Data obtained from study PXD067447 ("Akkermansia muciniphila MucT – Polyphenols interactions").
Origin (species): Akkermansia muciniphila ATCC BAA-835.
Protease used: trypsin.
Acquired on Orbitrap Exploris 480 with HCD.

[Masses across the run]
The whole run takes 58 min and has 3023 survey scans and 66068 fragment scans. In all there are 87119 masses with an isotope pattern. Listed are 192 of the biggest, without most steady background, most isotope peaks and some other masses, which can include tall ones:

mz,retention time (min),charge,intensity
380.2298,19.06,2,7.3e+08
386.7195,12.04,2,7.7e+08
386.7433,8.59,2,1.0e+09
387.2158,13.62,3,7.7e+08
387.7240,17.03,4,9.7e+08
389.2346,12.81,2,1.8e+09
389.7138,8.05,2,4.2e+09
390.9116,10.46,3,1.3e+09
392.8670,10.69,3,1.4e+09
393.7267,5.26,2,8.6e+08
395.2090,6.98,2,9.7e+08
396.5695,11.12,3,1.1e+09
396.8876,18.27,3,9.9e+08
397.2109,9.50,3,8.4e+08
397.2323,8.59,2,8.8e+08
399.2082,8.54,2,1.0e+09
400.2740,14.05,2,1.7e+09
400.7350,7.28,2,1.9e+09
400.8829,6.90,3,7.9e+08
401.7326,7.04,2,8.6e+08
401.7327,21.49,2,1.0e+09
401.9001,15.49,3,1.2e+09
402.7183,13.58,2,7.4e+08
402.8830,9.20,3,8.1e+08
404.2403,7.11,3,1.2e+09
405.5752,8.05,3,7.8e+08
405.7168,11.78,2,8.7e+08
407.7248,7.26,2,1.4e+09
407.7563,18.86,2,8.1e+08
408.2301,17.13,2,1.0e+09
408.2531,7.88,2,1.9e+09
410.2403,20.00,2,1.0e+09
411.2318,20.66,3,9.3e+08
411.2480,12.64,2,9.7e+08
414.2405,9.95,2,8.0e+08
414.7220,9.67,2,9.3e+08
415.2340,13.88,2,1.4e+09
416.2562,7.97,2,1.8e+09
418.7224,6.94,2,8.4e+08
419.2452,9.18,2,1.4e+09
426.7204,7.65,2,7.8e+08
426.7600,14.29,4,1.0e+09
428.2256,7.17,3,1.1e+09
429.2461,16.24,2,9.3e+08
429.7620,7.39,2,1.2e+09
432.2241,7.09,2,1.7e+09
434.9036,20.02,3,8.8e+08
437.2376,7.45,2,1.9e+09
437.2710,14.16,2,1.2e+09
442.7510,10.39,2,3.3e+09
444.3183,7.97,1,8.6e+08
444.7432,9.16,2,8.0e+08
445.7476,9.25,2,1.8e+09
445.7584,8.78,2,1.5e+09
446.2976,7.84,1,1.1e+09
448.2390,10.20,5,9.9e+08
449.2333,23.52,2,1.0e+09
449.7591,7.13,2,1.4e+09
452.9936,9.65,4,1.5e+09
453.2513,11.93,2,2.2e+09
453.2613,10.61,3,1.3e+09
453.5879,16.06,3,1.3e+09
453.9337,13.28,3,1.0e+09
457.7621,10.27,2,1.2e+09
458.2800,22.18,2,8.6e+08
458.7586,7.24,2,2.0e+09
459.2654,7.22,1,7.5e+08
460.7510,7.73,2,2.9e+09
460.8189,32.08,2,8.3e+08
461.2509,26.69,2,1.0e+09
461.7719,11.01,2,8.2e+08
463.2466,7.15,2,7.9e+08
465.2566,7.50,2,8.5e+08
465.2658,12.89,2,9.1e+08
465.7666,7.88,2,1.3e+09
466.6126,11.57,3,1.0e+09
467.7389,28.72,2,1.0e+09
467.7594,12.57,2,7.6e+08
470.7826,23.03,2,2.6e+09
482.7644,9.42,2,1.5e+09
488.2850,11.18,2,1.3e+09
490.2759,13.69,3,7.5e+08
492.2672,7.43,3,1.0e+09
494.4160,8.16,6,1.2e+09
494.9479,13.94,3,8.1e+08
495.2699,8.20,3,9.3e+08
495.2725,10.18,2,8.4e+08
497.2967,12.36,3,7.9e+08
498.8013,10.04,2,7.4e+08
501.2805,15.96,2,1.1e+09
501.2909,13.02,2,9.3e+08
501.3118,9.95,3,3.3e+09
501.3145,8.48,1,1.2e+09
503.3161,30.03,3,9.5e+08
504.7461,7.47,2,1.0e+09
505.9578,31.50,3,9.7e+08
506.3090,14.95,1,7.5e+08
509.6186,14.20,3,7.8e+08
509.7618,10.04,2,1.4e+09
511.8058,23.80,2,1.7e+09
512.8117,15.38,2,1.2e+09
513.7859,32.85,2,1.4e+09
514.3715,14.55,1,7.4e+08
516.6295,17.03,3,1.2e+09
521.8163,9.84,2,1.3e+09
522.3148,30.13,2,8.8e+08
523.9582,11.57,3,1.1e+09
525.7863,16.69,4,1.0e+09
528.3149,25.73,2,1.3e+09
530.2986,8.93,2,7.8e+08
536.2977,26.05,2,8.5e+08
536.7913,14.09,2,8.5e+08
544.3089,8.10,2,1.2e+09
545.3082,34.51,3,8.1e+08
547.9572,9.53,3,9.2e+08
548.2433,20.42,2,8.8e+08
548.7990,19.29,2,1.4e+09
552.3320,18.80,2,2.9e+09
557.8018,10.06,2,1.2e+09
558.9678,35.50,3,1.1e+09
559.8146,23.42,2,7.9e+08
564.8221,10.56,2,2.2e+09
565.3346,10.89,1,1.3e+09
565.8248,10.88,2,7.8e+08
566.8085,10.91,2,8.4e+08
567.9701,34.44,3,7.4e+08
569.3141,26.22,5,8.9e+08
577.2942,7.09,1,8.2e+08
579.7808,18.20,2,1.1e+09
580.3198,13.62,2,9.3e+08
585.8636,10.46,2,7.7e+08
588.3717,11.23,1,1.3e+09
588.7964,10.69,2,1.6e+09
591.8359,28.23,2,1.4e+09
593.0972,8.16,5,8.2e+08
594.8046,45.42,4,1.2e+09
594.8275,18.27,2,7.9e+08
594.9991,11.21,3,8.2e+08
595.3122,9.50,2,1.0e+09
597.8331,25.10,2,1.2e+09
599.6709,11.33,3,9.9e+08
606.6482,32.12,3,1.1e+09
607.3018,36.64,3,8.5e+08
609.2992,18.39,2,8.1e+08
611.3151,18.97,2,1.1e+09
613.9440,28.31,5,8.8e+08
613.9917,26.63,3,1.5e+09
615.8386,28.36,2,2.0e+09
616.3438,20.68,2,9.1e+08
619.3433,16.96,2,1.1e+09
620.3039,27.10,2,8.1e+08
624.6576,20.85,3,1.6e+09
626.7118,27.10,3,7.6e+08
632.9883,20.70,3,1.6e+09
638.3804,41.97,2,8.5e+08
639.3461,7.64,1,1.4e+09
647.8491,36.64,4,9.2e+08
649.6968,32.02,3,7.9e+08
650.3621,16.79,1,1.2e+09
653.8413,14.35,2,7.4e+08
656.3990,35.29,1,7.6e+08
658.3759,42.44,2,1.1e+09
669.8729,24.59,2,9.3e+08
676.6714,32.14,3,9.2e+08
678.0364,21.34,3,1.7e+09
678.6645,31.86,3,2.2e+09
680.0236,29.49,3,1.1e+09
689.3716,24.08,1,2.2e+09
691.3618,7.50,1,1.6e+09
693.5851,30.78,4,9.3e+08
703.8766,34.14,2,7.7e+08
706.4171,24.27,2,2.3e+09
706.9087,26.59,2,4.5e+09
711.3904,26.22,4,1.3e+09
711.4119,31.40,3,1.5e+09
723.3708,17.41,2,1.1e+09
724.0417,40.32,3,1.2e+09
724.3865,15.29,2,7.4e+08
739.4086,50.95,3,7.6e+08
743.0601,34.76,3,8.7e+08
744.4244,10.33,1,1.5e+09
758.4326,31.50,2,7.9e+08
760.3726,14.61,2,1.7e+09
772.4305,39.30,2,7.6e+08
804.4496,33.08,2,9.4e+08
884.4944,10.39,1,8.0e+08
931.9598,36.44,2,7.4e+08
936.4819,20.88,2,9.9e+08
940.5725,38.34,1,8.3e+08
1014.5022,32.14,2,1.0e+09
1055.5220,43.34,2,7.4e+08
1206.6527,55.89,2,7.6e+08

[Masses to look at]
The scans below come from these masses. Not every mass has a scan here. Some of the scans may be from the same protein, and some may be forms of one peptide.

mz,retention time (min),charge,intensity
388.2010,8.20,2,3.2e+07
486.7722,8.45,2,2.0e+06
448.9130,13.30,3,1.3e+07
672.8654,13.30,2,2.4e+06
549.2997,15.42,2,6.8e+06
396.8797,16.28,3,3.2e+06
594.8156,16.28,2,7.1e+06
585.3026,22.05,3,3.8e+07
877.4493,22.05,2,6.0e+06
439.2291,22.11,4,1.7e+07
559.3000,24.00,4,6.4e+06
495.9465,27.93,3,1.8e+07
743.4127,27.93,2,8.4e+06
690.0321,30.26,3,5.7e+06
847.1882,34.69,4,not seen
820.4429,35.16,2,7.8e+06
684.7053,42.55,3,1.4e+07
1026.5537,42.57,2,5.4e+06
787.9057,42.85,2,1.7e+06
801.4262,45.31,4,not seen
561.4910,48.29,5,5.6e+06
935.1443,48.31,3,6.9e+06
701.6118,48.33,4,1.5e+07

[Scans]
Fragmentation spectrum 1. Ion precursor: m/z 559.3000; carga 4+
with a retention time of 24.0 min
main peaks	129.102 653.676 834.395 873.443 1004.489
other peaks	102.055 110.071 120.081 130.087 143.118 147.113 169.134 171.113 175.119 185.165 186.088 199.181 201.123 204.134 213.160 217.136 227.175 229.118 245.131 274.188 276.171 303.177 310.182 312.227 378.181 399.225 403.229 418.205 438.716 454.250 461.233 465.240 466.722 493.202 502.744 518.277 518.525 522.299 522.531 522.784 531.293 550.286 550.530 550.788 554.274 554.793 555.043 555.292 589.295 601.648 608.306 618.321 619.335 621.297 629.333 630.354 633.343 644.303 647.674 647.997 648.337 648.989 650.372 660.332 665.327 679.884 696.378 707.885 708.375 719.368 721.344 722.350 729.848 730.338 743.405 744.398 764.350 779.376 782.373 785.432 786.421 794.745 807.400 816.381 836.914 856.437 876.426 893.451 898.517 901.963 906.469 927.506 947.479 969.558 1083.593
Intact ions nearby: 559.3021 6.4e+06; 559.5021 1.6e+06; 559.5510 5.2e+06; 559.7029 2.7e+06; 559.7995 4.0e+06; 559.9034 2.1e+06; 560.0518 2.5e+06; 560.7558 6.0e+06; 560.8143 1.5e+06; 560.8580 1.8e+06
Rank 1: FKGVLFRPDIANPGTKDCAGK
Estimated probability: 99%
Source protein: Alpha-2-macroglobulin domain protein (Amuc_1565, B2ULJ9)
Peaks accounted for:
y(1): 147.113
y(2): 204.134
y(4): 378.181
y(5): 493.202
y(6): 621.297
y(7): 722.350
y(8): 779.376
y(9): 876.426
y(9)^2: 438.716
y(17)^2: 901.963
y(17)^3: 601.648
y(19)^3: 653.676
y(20)^3: 696.378
y(20)^4: 522.531
b(2): 276.171
b(12)^2: 679.884
y(1)-18: 129.102
y(1)-17: 130.087
y(16)-17^2: 836.914
y(17)-17^2: 893.451
prec-18^4: 554.793
prec-17^4: 555.043
int PDIANP: 608.306
imm. F: 120.081
y(20)^4 isotope: 522.784
prec-17^4 isotope: 555.292
Looks chimeric with: LGLDTSLDQR [z=2] - b(2) 171.113, y(1) 175.119, y(2) 303.177, b(4) 399.225, y(3) 418.205, y(5) 618.321, y(6) 719.368, y(7) 834.395, y(8) 947.479

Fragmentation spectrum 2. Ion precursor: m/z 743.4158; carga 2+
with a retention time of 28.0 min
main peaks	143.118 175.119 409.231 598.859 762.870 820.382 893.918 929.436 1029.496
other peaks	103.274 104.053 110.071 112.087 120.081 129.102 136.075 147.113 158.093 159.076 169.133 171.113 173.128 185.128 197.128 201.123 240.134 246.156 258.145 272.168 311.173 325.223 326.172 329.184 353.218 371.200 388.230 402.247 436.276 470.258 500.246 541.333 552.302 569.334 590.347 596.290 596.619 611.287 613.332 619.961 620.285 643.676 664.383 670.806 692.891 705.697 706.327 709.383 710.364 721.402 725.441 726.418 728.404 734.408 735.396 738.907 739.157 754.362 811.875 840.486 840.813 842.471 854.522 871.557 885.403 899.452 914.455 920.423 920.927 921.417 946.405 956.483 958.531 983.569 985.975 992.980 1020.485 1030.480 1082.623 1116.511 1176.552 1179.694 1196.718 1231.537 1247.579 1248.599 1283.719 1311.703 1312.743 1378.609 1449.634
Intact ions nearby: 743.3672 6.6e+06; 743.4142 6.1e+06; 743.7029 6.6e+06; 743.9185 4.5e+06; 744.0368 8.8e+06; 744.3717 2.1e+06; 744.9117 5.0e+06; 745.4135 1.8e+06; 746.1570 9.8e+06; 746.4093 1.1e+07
Rank 1: TGMPVEGGSLRLLR
Estimated probability: 45%
Next best: TGMPVEGGSLRILR 45%
The sequence fits with Ile and with Leu.
Source protein: Alpha-2-macroglobulin domain protein (Amuc_1565, B2ULJ9)
Peaks accounted for, taking the likeliest candidate:
y(1): 175.119
y(8): 871.557
y(8)^2: 436.276
y(11): 1196.718
y(11)^2: 598.859
y(12)^2: 664.383
y(13)^2: 692.891
b(2): 159.076
b(10): 929.436
b(13): 1311.703
y(1)-17: 158.093
y(8)-17: 854.522
y(9)-17: 983.569
y(10)-17: 1082.623
y(10)-18^2: 541.333
y(11)-17: 1179.694
y(11)-17^2: 590.347
a(13): 1283.719
prec-18^2: 734.408
int PVE: 326.172
imm. M: 104.053
imm. R-17: 112.087
Looks chimeric with: GLSIAFDLATHRGYDSDHPR [z=3] - b(2) 171.113, b(3) 258.145, y(3) 409.231, y(5) 611.287, y(8) 946.405

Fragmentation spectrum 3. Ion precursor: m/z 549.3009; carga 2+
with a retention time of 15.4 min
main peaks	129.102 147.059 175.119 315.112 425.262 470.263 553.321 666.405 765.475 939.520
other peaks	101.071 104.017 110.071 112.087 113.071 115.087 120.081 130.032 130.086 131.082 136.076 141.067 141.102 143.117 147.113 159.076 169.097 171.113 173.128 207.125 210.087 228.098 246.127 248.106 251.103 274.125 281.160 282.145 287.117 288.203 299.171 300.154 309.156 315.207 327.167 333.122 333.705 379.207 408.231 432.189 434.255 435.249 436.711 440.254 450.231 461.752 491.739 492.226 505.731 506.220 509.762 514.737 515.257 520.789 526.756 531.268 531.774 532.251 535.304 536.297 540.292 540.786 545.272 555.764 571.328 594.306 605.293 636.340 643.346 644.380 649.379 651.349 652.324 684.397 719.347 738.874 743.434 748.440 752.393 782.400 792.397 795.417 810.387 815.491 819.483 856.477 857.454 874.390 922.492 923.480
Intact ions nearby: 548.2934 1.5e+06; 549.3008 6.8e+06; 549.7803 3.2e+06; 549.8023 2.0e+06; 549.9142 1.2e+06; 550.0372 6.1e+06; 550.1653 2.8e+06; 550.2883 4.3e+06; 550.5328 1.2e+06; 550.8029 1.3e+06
Rank 1: GTC(+71.04)VLQHIR
Estimated probability: 90%
Source protein: Alpha-2-macroglobulin domain protein (Amuc_1565, B2ULJ9)
Peaks accounted for:
y(1): 175.119
y(2): 288.203
y(3): 425.262
y(4): 553.321
y(5): 666.405
y(5)^2: 333.705
y(6): 765.475
y(7): 939.520
y(7)^2: 470.263
y(8)^2: 520.789
b(2): 159.076
b(3): 333.122
b(4): 432.189
b(5): 545.272
b(7): 810.387
b(8): 923.480
y(3)-17: 408.231
y(4)-17: 536.297
y(5)-17: 649.379
y(6)-17: 748.440
y(7)-17: 922.492
y(7)-17^2: 461.752
b(2)-18: 141.067
b(3)-18: 315.112
a(2): 131.082
a(7): 782.400
prec-18^2: 540.292
prec-17^2: 540.786
int LQH: 379.207
imm. Q: 101.071
imm. H: 110.071
imm. R-17: 112.087

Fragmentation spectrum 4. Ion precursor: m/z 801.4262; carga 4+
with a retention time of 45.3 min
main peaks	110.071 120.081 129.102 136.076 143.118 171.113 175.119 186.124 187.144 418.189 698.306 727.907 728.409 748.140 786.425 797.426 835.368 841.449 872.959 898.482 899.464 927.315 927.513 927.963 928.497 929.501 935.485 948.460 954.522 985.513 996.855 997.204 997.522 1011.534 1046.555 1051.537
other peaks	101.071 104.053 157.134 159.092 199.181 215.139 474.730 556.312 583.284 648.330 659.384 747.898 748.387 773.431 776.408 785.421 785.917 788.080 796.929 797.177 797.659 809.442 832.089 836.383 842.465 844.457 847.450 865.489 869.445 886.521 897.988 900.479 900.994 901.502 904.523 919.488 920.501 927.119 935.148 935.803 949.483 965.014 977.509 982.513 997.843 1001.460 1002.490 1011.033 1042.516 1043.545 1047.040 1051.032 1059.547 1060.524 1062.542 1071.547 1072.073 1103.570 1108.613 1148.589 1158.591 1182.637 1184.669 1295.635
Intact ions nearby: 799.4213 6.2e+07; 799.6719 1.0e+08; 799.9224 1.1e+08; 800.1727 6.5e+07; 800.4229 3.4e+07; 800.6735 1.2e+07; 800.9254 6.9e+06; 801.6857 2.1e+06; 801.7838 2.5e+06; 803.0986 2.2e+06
Rank 1: TLGKAYKDRYSNLGNLLFSLLHDSSYAR
Estimated probability: 90%
Source protein: Alpha-2-macroglobulin domain protein (Amuc_1565, B2ULJ9)
Peaks accounted for:
y(1): 175.119
y(5): 583.284
y(6): 698.306
y(7): 835.368
y(7)^2: 418.189
y(8): 948.460
y(8)^2: 474.730
y(10): 1148.589
y(11): 1295.635
y(11)^2: 648.330
y(24)^3: 935.148
y(26)^3: 996.855
b(2): 215.139
b(15)^2: 841.449
b(16)^2: 897.988
b(17)^2: 954.522
b(21)^2: 1184.669
y(9)-18: 1043.545
a(2): 187.144
prec-18^4: 796.929
prec-17^4: 797.177
imm. H: 110.071
imm. F: 120.081
imm. Y: 136.076
prec-17^4 isotope: 797.426
b(16)^2 isotope: 898.482
y(24)^3 isotope: 935.485

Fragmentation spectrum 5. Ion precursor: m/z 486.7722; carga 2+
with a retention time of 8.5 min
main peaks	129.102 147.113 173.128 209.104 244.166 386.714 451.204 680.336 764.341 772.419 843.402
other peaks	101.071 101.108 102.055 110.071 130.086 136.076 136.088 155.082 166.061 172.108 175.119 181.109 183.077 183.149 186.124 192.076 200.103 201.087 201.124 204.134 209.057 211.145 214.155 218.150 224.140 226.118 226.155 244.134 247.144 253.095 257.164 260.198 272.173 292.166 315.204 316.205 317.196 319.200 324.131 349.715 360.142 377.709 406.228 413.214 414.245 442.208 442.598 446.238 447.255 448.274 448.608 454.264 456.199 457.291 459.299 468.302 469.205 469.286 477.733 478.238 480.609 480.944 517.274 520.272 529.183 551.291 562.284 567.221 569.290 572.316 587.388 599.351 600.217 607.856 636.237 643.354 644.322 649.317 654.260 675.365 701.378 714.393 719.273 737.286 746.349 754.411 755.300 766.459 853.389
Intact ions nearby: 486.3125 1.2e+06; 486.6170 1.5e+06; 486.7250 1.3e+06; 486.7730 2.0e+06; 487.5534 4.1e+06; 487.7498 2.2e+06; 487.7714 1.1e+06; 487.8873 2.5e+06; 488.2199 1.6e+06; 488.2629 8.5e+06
Rank 1: TVPLDKDGK
Estimated probability: 99%
Source protein: Alpha-2-macroglobulin domain protein (Amuc_1565, B2ULJ9)
Peaks accounted for:
y(1): 147.113
y(2): 204.134
y(4): 447.255
y(5): 562.284
y(6): 675.365
y(7): 772.419
y(7)^2: 386.714
b(2): 201.124
y(1)-18: 129.102
y(1)-17: 130.086
y(2)-18: 186.124
y(7)-18: 754.411
y(7)-18^2: 377.709
a(2): 173.128
int PLDK: 454.264
int PLDKD: 569.290
imm. K: 101.108
Looks chimeric with: KYYAEAAR [z=2] - y(1) 175.119, b(2) 292.166, y(3) 317.196, y(4) 446.238, y(5) 517.274, y(6) 680.336, y(7) 843.402

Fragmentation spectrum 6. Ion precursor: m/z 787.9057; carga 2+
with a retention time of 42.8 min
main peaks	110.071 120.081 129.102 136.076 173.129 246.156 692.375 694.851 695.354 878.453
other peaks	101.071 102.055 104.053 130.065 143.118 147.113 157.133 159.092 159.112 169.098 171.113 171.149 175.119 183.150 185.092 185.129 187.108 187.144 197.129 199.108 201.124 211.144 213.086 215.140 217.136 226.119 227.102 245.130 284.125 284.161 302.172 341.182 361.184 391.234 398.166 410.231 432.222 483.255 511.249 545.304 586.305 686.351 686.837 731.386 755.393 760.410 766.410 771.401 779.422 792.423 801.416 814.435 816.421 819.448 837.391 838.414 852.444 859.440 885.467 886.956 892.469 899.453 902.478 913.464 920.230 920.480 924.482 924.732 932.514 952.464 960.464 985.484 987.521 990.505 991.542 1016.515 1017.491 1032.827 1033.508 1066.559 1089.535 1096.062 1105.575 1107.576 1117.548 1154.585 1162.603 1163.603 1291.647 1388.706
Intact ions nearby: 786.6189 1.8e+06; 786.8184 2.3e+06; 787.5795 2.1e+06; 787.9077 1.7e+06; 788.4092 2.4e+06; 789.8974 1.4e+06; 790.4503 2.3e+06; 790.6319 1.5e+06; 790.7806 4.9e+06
Rank 1: SVPEGNLWFLADAR
Estimated probability: 99%
Source protein: Alpha-2-macroglobulin domain protein (Amuc_1565, B2ULJ9)
Peaks accounted for:
y(1): 175.119
y(2): 246.156
y(3): 361.184
y(4): 432.222
y(5): 545.304
y(6): 692.375
y(7): 878.453
y(8): 991.542
y(9): 1105.575
y(10): 1162.603
y(11): 1291.647
y(12): 1388.706
y(12)^2: 694.851
b(2): 187.108
b(3): 284.161
b(2)-18: 169.098
a(2): 159.112
int PEG: 284.125
int PEGN: 398.166
int PEGNL: 511.249
imm. E: 102.055
imm. F: 120.081
imm. W: 159.092
y(12)^2 isotope: 695.354
y(10) isotope: 1163.603

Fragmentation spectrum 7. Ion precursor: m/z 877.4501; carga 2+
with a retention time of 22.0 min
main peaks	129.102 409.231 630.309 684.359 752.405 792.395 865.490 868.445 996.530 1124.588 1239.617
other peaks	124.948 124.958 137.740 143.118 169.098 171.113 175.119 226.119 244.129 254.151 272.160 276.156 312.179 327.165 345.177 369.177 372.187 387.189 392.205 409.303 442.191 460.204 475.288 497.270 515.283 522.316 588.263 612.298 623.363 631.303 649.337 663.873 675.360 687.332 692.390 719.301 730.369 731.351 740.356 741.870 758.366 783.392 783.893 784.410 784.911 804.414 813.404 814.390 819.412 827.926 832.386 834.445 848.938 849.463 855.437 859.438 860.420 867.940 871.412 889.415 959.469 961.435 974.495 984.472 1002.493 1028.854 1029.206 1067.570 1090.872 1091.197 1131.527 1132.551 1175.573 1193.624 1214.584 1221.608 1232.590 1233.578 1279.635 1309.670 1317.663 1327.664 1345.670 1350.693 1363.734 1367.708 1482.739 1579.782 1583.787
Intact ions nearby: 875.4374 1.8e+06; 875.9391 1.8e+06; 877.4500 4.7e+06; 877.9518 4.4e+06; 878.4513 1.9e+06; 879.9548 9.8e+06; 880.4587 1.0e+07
Rank 1: GITDKDGAMIETIPHR
Estimated probability: 99%
Source protein: Alpha-2-macroglobulin domain protein (Amuc_1565, B2ULJ9)
Peaks accounted for:
y(1): 175.119
y(2): 312.179
y(3): 409.231
y(4): 522.316
y(5): 623.363
y(6): 752.405
y(7): 865.490
y(8): 996.530
y(9): 1067.570
y(10): 1124.588
y(11): 1239.617
y(12): 1367.708
y(12)^2: 684.359
y(13): 1482.739
y(13)^2: 741.870
y(14): 1583.787
y(14)^2: 792.395
y(15)^2: 848.938
b(2): 171.113
b(3): 272.160
b(4): 387.189
b(5): 515.283
b(6): 630.309
b(7): 687.332
b(8): 758.366
b(9): 889.415
b(10): 1002.493
b(11): 1131.527
b(12): 1232.590
b(13): 1345.670
b(15): 1579.782
y(3)-17: 392.205
y(11)-18: 1221.608
y(12)-17: 1350.693
y(12)-18^2: 675.360
y(14)-18^2: 783.392
b(3)-18: 254.151
b(4)-18: 369.177
b(5)-18: 497.270
b(6)-18: 612.298
b(8)-18: 740.356
b(12)-18: 1214.584
b(13)-18: 1327.664
a(2): 143.118
a(8): 730.369
a(10): 974.495
prec-18^2: 868.445
int DK: 244.129
int TDK-18: 327.165
int TDK: 345.177
int KDGA: 372.187
int TDKD: 460.204
y(14)-18^2 isotope: 783.893

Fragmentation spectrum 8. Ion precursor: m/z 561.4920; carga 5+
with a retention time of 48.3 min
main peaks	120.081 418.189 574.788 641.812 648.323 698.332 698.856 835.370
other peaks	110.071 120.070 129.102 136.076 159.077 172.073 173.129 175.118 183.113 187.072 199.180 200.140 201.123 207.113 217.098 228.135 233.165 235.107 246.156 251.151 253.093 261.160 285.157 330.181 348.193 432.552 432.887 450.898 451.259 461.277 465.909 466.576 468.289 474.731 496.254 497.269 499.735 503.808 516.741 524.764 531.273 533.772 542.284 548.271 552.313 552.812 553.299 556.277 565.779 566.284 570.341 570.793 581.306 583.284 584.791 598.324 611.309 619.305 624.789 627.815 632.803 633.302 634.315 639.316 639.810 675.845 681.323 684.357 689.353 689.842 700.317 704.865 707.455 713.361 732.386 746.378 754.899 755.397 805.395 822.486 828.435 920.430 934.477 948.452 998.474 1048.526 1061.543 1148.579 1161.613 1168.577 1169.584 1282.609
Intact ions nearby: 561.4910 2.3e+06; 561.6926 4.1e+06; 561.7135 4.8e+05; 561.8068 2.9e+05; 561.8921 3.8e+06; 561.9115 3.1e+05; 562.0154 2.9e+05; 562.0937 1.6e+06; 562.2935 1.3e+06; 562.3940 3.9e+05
Against scan 4, the neutral mass is about 399.25 Da lighter. Shared peaks include that scan's y(1), y(5), y(7), y(7)^2, y(8), y(8)^2, y(10) and y(11)^2. Shifted by that mass, divided by the ion's charge: that scan's b(15)^2 to 641.812 (b(11)^2 here), b(17)^2 to 754.899 (b(13)^2 here).
Rank 1: AYKDRYSNLGNLLFSLLHDSSYAR
Estimated probability: 99%
Source protein: Alpha-2-macroglobulin domain protein (Amuc_1565, B2ULJ9)
Peaks accounted for:
y(1): 175.118
y(2): 246.156
y(4): 496.254
y(5): 583.284
y(7): 835.370
y(7)^2: 418.189
y(8): 948.452
y(8)^2: 474.731
y(9): 1061.543
y(9)^2: 531.273
y(10): 1148.579
y(10)^2: 574.788
y(11)^2: 648.323
y(11)^3: 432.552
y(12)^2: 704.865
b(2): 235.107
b(8): 998.474
b(8)^2: 499.735
b(9)^2: 556.277
b(10): 1168.577
b(10)^2: 584.791
b(11): 1282.609
b(11)^2: 641.812
b(12)^3: 465.909
b(13)^2: 754.899
b(14)^2: 828.435
y(10)-18^2: 565.779
y(11)-18^2: 639.316
y(11)-17^2: 639.810
b(2)-18: 217.098
b(11)-18^2: 632.803
b(11)-17^2: 633.302
b(12)-18^2: 689.353
b(12)-17^2: 689.842
b(13)-17^2: 746.378
a(2): 207.113
int GN: 172.073
int SL-28: 173.129
int SL-18: 183.113
int NL-28: 200.140
int SL: 201.123
int NL: 228.135
int LF-28: 233.165
int LH: 251.151
int HD: 253.093
int LF: 261.160
int NLG: 285.157
int LFS-18: 330.181
int LFS: 348.193
int LLFS: 461.277
imm. H: 110.071
imm. F: 120.081
imm. Y: 136.076
y(11)^3 isotope: 432.887
y(10)-18^2 isotope: 566.284
b(13)^2 isotope: 755.397

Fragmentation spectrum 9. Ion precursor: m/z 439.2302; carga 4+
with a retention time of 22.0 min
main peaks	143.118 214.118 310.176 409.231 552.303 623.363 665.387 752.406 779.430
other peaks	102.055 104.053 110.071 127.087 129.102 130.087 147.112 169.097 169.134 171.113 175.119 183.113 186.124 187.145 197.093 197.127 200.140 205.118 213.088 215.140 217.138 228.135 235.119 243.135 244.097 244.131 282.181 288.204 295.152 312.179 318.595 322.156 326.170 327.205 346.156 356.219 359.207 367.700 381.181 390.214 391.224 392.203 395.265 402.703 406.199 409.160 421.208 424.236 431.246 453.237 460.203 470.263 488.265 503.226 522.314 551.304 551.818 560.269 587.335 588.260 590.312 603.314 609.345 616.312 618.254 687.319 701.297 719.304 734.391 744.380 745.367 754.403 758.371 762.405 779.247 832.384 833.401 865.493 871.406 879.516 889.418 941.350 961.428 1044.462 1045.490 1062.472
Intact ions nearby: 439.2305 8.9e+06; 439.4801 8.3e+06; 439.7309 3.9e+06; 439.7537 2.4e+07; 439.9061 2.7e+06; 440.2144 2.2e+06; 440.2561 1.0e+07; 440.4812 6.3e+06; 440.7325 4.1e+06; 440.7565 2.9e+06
Same neutral mass as scan 7, at another charge and at about the same time. Shared peaks include that scan's b(9), y(1), y(2), y(3), y(4), y(5), y(6) and y(7).
Rank 1: GITDKDGAMIETIPHR
Estimated probability: 99%
Source protein: Alpha-2-macroglobulin domain protein (Amuc_1565, B2ULJ9)
Peaks accounted for:
y(1): 175.119
y(2): 312.179
y(3): 409.231
y(3)^2: 205.118
y(4): 522.314
y(5): 623.363
y(6): 752.406
y(7): 865.493
b(2): 171.113
b(7): 687.319
b(8): 758.371
b(9): 889.418
y(2)-17: 295.152
y(3)-17: 392.203
y(6)-18: 734.391
y(6)-18^2: 367.700
y(7)-18^2: 424.236
b(9)-18: 871.406
a(2): 143.118
int TDKD: 460.203
imm. E: 102.055
imm. M: 104.053
imm. H: 110.071
Looks chimeric with: VNIIEYK [z=2] - y(1) 147.112, b(2) 214.118, y(2) 310.176, b(3) 327.205, y(4) 552.303, y(5) 665.387, y(6) 779.430

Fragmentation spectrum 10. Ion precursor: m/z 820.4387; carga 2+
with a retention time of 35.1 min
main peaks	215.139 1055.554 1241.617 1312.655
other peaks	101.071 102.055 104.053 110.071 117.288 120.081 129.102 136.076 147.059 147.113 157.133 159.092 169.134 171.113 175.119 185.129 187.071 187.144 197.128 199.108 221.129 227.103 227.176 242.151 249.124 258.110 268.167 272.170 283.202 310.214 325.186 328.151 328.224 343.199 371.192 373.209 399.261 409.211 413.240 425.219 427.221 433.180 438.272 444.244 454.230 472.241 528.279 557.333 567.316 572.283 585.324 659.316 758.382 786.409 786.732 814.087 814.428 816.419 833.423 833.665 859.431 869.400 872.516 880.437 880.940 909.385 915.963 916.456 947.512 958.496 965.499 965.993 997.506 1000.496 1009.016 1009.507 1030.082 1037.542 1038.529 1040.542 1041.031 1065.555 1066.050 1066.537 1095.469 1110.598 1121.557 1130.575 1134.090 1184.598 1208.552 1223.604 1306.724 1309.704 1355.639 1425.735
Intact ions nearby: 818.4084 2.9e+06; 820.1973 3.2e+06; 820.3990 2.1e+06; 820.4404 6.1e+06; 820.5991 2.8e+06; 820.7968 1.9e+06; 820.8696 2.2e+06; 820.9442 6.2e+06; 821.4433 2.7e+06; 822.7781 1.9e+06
Rank 1: TLLAGEPVTVSFSYR
Estimated probability: 99%
Source protein: Alpha-2-macroglobulin domain protein (Amuc_1565, B2ULJ9)
Peaks accounted for:
y(1): 175.119
y(3): 425.219
y(4): 572.283
y(5): 659.316
y(6): 758.382
y(7): 859.431
y(8): 958.496
y(9): 1055.554
y(9)^2: 528.279
y(10): 1184.598
y(11): 1241.617
y(12): 1312.655
y(13): 1425.735
b(2): 215.139
b(3): 328.224
b(4): 399.261
b(6): 585.324
y(9)-18: 1037.542
y(9)-17: 1038.529
y(11)-18: 1223.604
b(2)-18: 197.128
b(3)-18: 310.214
b(5)-18: 438.272
b(6)-18: 567.316
a(2): 187.144
a(6): 557.333
int LA-28: 157.133
int LA: 185.129
int GE: 187.071
int EP-28: 199.108
int EP: 227.103
int LL: 227.176
int LAG: 242.151
int AGE: 258.110
int LAGE: 371.192
int EPVT: 427.221
imm. E: 102.055
imm. F: 120.081
imm. Y: 136.076
Looks chimeric with: NGNFIWPGYGDNMR [z=2] - b(4) 433.180, y(8) 909.385, y(9) 1095.469, y(10) 1208.552

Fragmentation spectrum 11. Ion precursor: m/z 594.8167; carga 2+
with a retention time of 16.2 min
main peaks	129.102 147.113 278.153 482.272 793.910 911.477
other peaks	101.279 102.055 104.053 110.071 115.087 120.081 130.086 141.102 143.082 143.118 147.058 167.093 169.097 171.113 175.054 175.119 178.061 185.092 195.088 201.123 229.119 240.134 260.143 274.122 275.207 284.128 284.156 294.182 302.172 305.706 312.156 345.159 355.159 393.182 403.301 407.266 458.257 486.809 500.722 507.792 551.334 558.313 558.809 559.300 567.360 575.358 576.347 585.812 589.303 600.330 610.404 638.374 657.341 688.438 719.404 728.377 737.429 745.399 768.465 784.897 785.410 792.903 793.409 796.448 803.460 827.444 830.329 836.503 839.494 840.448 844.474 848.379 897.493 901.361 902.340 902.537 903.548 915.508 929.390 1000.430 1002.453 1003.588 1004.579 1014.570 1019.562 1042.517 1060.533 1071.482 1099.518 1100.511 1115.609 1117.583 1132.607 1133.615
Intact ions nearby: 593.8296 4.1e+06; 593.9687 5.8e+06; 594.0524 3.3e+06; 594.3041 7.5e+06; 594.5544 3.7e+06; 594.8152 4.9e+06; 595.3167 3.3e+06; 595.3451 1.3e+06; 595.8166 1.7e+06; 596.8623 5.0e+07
Rank 1: ACVAVRPVDMK
Estimated probability: 99%
Source protein: Alpha-2-macroglobulin domain protein (Amuc_1565, B2ULJ9)
Peaks accounted for:
y(1): 147.113
y(2): 278.153
y(3): 393.182
y(5): 589.303
y(6): 745.399
y(7): 844.474
y(8): 915.508
y(8)^2: 458.257
y(9): 1014.570
y(9)^2: 507.792
y(10): 1117.583
y(10)^2: 559.300
b(2): 175.054
b(3): 274.122
b(4): 345.159
b(6): 600.330
b(8): 796.448
b(9): 911.477
b(10): 1042.517
y(1)-18: 129.102
y(1)-17: 130.086
y(2)-18: 260.143
y(6)-17: 728.377
y(7)-17: 827.444
y(8)-18: 897.493
a(2): 147.058
prec-18^2: 585.812
int VA-28: 143.118
int VA: 171.113
int PVD: 312.156
imm. M: 104.053

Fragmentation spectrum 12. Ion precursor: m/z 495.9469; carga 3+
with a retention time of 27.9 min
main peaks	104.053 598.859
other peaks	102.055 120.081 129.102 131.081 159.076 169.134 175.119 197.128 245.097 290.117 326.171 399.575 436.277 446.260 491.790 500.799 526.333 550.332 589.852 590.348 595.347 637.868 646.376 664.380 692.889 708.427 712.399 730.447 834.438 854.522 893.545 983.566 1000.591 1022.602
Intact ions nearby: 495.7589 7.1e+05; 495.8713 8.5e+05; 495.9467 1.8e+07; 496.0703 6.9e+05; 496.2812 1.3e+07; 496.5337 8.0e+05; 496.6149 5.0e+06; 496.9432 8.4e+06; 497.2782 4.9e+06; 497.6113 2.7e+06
Rank 1: TGMPVEGGSLRLLR
Estimated probability: 50%
Next best: TGMPVEGGSLRILR 50%
The sequence fits with Ile and with Leu.
Source protein: Alpha-2-macroglobulin domain protein (Amuc_1565, B2ULJ9)
Peaks accounted for, taking the likeliest candidate:
y(1): 175.119
y(8)^2: 436.277
y(9): 1000.591
y(9)^2: 500.799
y(10)^2: 550.332
y(11)^2: 598.859
y(11)^3: 399.575
y(12)^2: 664.380
y(13)^2: 692.889
b(2): 159.076
b(3): 290.117
y(8)-17: 854.522
y(9)-17: 983.566
y(9)-18^2: 491.790
y(11)-18^2: 589.852
y(11)-17^2: 590.348
a(2): 131.081
int PV-28: 169.134
int PV: 197.128
int PVE: 326.171
imm. E: 102.055
imm. M: 104.053
Looks chimeric with: KGINLEGMTVEVAK [z=3] - y(4) 446.260, b(5) 526.333, y(6) 646.376, b(7) 712.399, y(8) 834.438

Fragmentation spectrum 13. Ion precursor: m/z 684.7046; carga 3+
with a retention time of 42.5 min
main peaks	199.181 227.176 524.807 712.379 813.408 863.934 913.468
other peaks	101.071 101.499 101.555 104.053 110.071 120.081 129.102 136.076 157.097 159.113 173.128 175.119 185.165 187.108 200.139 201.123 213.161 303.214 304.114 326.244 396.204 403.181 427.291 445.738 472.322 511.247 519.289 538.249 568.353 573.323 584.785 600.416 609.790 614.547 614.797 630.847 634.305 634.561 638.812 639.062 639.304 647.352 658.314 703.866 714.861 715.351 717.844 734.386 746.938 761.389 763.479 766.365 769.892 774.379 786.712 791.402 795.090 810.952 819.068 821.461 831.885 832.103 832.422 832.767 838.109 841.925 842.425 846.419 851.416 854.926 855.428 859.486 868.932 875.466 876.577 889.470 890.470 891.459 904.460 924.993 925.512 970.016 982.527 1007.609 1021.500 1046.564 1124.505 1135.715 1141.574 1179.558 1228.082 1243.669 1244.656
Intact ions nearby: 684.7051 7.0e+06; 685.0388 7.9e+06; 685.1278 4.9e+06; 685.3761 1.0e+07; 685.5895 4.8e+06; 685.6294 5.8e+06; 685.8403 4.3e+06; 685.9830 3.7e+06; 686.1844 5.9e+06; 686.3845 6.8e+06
Rank 1: LLVTSDYPDARVWTFLR
Estimated probability: 99%
Source protein: Alpha-2-macroglobulin domain protein (Amuc_1565, B2ULJ9)
Peaks accounted for:
y(1): 175.119
y(6): 821.461
y(8)^2: 524.807
y(10)^2: 630.847
y(11)^2: 712.379
y(12)^2: 769.892
y(13)^2: 813.408
y(14)^2: 863.934
y(15)^2: 913.468
y(16)^2: 970.016
b(2): 227.176
b(3): 326.244
b(4): 427.291
b(8): 889.470
y(4)-17: 519.289
y(10)-17: 1243.669
y(11)-17^2: 703.866
y(14)-18^2: 854.926
y(15)-18^2: 904.460
a(2): 199.181
int VT-28: 173.128
int LV-28: 185.165
int VT: 201.123
int LV: 213.161
int TSD: 304.114
int VTSD: 403.181
imm. F: 120.081
imm. Y: 136.076
Looks chimeric with: LLQYQKDMPEENIKMLYKLLAR [z=4] - y(4) 472.322, y(5) 600.416, y(6) 763.479, y(8) 1007.609

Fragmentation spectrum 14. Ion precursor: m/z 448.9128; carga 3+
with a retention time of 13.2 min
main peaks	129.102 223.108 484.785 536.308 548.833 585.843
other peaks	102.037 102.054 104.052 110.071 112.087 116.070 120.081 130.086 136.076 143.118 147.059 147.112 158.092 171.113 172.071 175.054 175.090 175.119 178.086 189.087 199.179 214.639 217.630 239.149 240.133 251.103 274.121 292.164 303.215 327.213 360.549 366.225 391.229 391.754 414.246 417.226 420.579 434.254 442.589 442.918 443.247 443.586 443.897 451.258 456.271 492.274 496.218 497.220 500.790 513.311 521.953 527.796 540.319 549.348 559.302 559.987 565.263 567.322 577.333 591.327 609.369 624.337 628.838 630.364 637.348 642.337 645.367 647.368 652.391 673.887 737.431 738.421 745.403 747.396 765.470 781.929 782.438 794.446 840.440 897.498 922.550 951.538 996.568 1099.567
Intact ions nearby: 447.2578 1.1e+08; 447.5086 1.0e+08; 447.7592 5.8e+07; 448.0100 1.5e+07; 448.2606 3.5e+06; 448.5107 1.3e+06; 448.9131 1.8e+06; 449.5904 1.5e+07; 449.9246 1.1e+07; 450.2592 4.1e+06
Against scan 11, this peptide measures about 156.10 Da heavier. The peaks in common include scan 11's b(2) and b(3). Shifted by that mass, divided by the ion's charge: scan 11's y(1) to 303.215 (y(2) here), y(2) to 434.254 (y(3) here), y(5) to 745.403 (y(6) here), y(8)^2 to 536.308 (y(9)^2 here), y(9)^2 to 585.843 (y(10)^2 here).
Rank 1: ACVAVRPVDMKR
Estimated probability: 99%
Source protein: Alpha-2-macroglobulin domain protein (Amuc_1565, B2ULJ9)
Peaks accounted for:
y(1): 175.119
y(2): 303.215
y(3): 434.254
y(3)^2: 217.630
y(6): 745.403
y(7)^2: 451.258
y(8)^2: 500.790
y(9)^2: 536.308
y(10)^2: 585.843
y(11)^2: 637.348
b(2): 175.054
b(3): 274.121
y(1)-17: 158.092
y(3)-17: 417.226
y(8)-17^2: 492.274
y(9)-17^2: 527.796
y(10)-17^2: 577.333
y(11)-17^2: 628.838
a(2): 147.059
int AVR: 327.213
imm. M: 104.052
imm. R-17: 112.087

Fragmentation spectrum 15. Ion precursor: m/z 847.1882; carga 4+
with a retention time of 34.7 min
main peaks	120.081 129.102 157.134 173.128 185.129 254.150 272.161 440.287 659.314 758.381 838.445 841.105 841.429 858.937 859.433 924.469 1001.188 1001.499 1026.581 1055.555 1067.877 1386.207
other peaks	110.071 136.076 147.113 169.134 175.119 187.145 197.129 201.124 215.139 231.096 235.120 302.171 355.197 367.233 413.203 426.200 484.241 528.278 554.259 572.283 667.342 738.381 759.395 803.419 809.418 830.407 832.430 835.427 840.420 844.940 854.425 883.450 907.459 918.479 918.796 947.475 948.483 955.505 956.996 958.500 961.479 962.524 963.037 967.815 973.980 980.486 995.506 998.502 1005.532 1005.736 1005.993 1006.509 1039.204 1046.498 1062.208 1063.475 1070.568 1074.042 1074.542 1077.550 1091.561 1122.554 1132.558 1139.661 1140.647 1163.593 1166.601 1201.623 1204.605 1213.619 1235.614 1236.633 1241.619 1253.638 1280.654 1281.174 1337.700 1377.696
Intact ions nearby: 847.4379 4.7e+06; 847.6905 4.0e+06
Against scan 10, this peptide measures about 1745.86 Da heavier. The peaks in common include scan 10's y(4), y(5), y(6), y(7), y(8), y(9), y(9)^2 and y(11).
Rank 1: IASITEPNGTFDTDKRTLLAGEPVTVSFSYR
Estimated probability: 99%
Source protein: Alpha-2-macroglobulin domain protein (Amuc_1565, B2ULJ9)
Peaks accounted for:
y(1): 175.119
y(4): 572.283
y(5): 659.314
y(6): 758.381
y(7): 859.433
y(8): 958.500
y(9): 1055.555
y(9)^2: 528.278
y(11): 1241.619
y(17)^2: 962.524
y(19)^2: 1070.568
y(21)^2: 1201.623
y(23)^2: 1280.654
y(25)^2: 1386.207
y(29)^3: 1067.877
y(30)^3: 1091.561
b(2): 185.129
b(3): 272.161
b(9): 883.450
b(17)^2: 924.469
y(7)-18: 841.429
y(10)-18: 1166.601
y(25)-17^2: 1377.696
b(3)-18: 254.150
b(4)-18: 367.233
a(2): 157.134
int PV-28: 169.134
int SI-28: 173.128
int IT-28: 187.145
int PV: 197.129
int SI: 201.124
int IT: 215.139
int TE: 231.096
int SIT: 302.171
imm. F: 120.081
imm. Y: 136.076

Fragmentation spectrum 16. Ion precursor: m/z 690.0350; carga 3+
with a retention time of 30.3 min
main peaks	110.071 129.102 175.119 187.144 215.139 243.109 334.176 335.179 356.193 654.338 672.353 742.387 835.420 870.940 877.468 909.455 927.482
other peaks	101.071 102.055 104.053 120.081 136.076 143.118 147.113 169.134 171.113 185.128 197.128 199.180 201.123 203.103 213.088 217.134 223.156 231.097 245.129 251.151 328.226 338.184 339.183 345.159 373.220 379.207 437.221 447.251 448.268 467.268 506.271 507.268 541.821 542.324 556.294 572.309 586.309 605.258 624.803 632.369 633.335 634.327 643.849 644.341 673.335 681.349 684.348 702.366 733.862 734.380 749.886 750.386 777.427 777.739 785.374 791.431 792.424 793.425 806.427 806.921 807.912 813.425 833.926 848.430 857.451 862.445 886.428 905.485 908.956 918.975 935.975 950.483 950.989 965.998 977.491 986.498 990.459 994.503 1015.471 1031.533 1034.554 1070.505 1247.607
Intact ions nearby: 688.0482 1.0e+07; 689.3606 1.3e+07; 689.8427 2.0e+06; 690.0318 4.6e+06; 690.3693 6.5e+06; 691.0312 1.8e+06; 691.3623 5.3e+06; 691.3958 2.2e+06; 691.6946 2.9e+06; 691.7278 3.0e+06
Relative to scan 10, the neutral mass is about 428.22 Da heavier. The peaks in common include that scan's b(2), b(3) and y(1). Shifted by that mass, divided by the ion's charge: scan 10's y(9)^2 to 742.387 (y(13)^2 here).
Rank 1: TLLAGEPVTVSFSYRNASR
Estimated probability: 90%
Source protein: Alpha-2-macroglobulin domain protein (Amuc_1565, B2ULJ9)
Peaks accounted for:
y(1): 175.119
y(13)^2: 742.387
y(15)^2: 835.420
y(16)^2: 870.940
y(17)^2: 927.482
b(2): 215.139
b(3): 328.226
y(5)-17: 586.309
y(9)-17: 1070.505
y(17)-17^2: 918.975
b(2)-18: 197.128
a(2): 187.144
prec^2: 1034.554
int VSF: 334.176
imm. E: 102.055
imm. F: 120.081
imm. Y: 136.076

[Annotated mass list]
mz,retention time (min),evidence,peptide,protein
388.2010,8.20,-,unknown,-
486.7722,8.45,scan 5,TVPLDKDGK,Alpha-2-macroglobulin domain protein (B2ULJ9)
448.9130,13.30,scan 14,ACVAVRPVDMKR,Alpha-2-macroglobulin domain protein (B2ULJ9)
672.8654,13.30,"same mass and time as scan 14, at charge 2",ACVAVRPVDMKR,Alpha-2-macroglobulin domain protein (B2ULJ9)
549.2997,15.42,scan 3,GTC(+71.04)VLQHIR,Alpha-2-macroglobulin domain protein (B2ULJ9)
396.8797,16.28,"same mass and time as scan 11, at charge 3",ACVAVRPVDMK,Alpha-2-macroglobulin domain protein (B2ULJ9)
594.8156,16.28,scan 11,ACVAVRPVDMK,Alpha-2-macroglobulin domain protein (B2ULJ9)
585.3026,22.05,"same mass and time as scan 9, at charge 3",GITDKDGAMIETIPHR,Alpha-2-macroglobulin domain protein (B2ULJ9)
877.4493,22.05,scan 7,GITDKDGAMIETIPHR,Alpha-2-macroglobulin domain protein (B2ULJ9)
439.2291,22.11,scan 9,GITDKDGAMIETIPHR,Alpha-2-macroglobulin domain protein (B2ULJ9)
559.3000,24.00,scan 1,FKGVLFRPDIANPGTKDCAGK,Alpha-2-macroglobulin domain protein (B2ULJ9)
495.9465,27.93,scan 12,TGMPVEGGSLRLLR (I or L uncertain),Alpha-2-macroglobulin domain protein (B2ULJ9)
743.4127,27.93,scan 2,TGMPVEGGSLRLLR (I or L uncertain),Alpha-2-macroglobulin domain protein (B2ULJ9)
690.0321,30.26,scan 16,TLLAGEPVTVSFSYRNASR,Alpha-2-macroglobulin domain protein (B2ULJ9)
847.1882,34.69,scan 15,IASITEPNGTFDTDKRTLLAGEPVTVSFSYR,Alpha-2-macroglobulin domain protein (B2ULJ9)
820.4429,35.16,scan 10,TLLAGEPVTVSFSYR,Alpha-2-macroglobulin domain protein (B2ULJ9)
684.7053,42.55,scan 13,LLVTSDYPDARVWTFLR,Alpha-2-macroglobulin domain protein (B2ULJ9)
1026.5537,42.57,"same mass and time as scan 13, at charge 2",LLVTSDYPDARVWTFLR,Alpha-2-macroglobulin domain protein (B2ULJ9)
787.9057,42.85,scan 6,SVPEGNLWFLADAR,Alpha-2-macroglobulin domain protein (B2ULJ9)
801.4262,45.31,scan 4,TLGKAYKDRYSNLGNLLFSLLHDSSYAR,Alpha-2-macroglobulin domain protein (B2ULJ9)
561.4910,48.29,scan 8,AYKDRYSNLGNLLFSLLHDSSYAR,Alpha-2-macroglobulin domain protein (B2ULJ9)
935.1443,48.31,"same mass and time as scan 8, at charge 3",AYKDRYSNLGNLLFSLLHDSSYAR,Alpha-2-macroglobulin domain protein (B2ULJ9)
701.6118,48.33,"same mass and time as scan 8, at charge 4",AYKDRYSNLGNLLFSLLHDSSYAR,Alpha-2-macroglobulin domain protein (B2ULJ9)

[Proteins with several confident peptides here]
- Scans 1, 2, 3, 4, 5, 6, 7, 8, 9, 10, 11, 12, 13, 14, 15 and 16: 14 peptides of Alpha-2-macroglobulin domain protein (Amuc_1565, B2ULJ9). These scans cover residues 432-478, 492-519, 582-609, 623-638, 704-724, 881-889, 973-981 and 1067-1083 of its 2125 residues.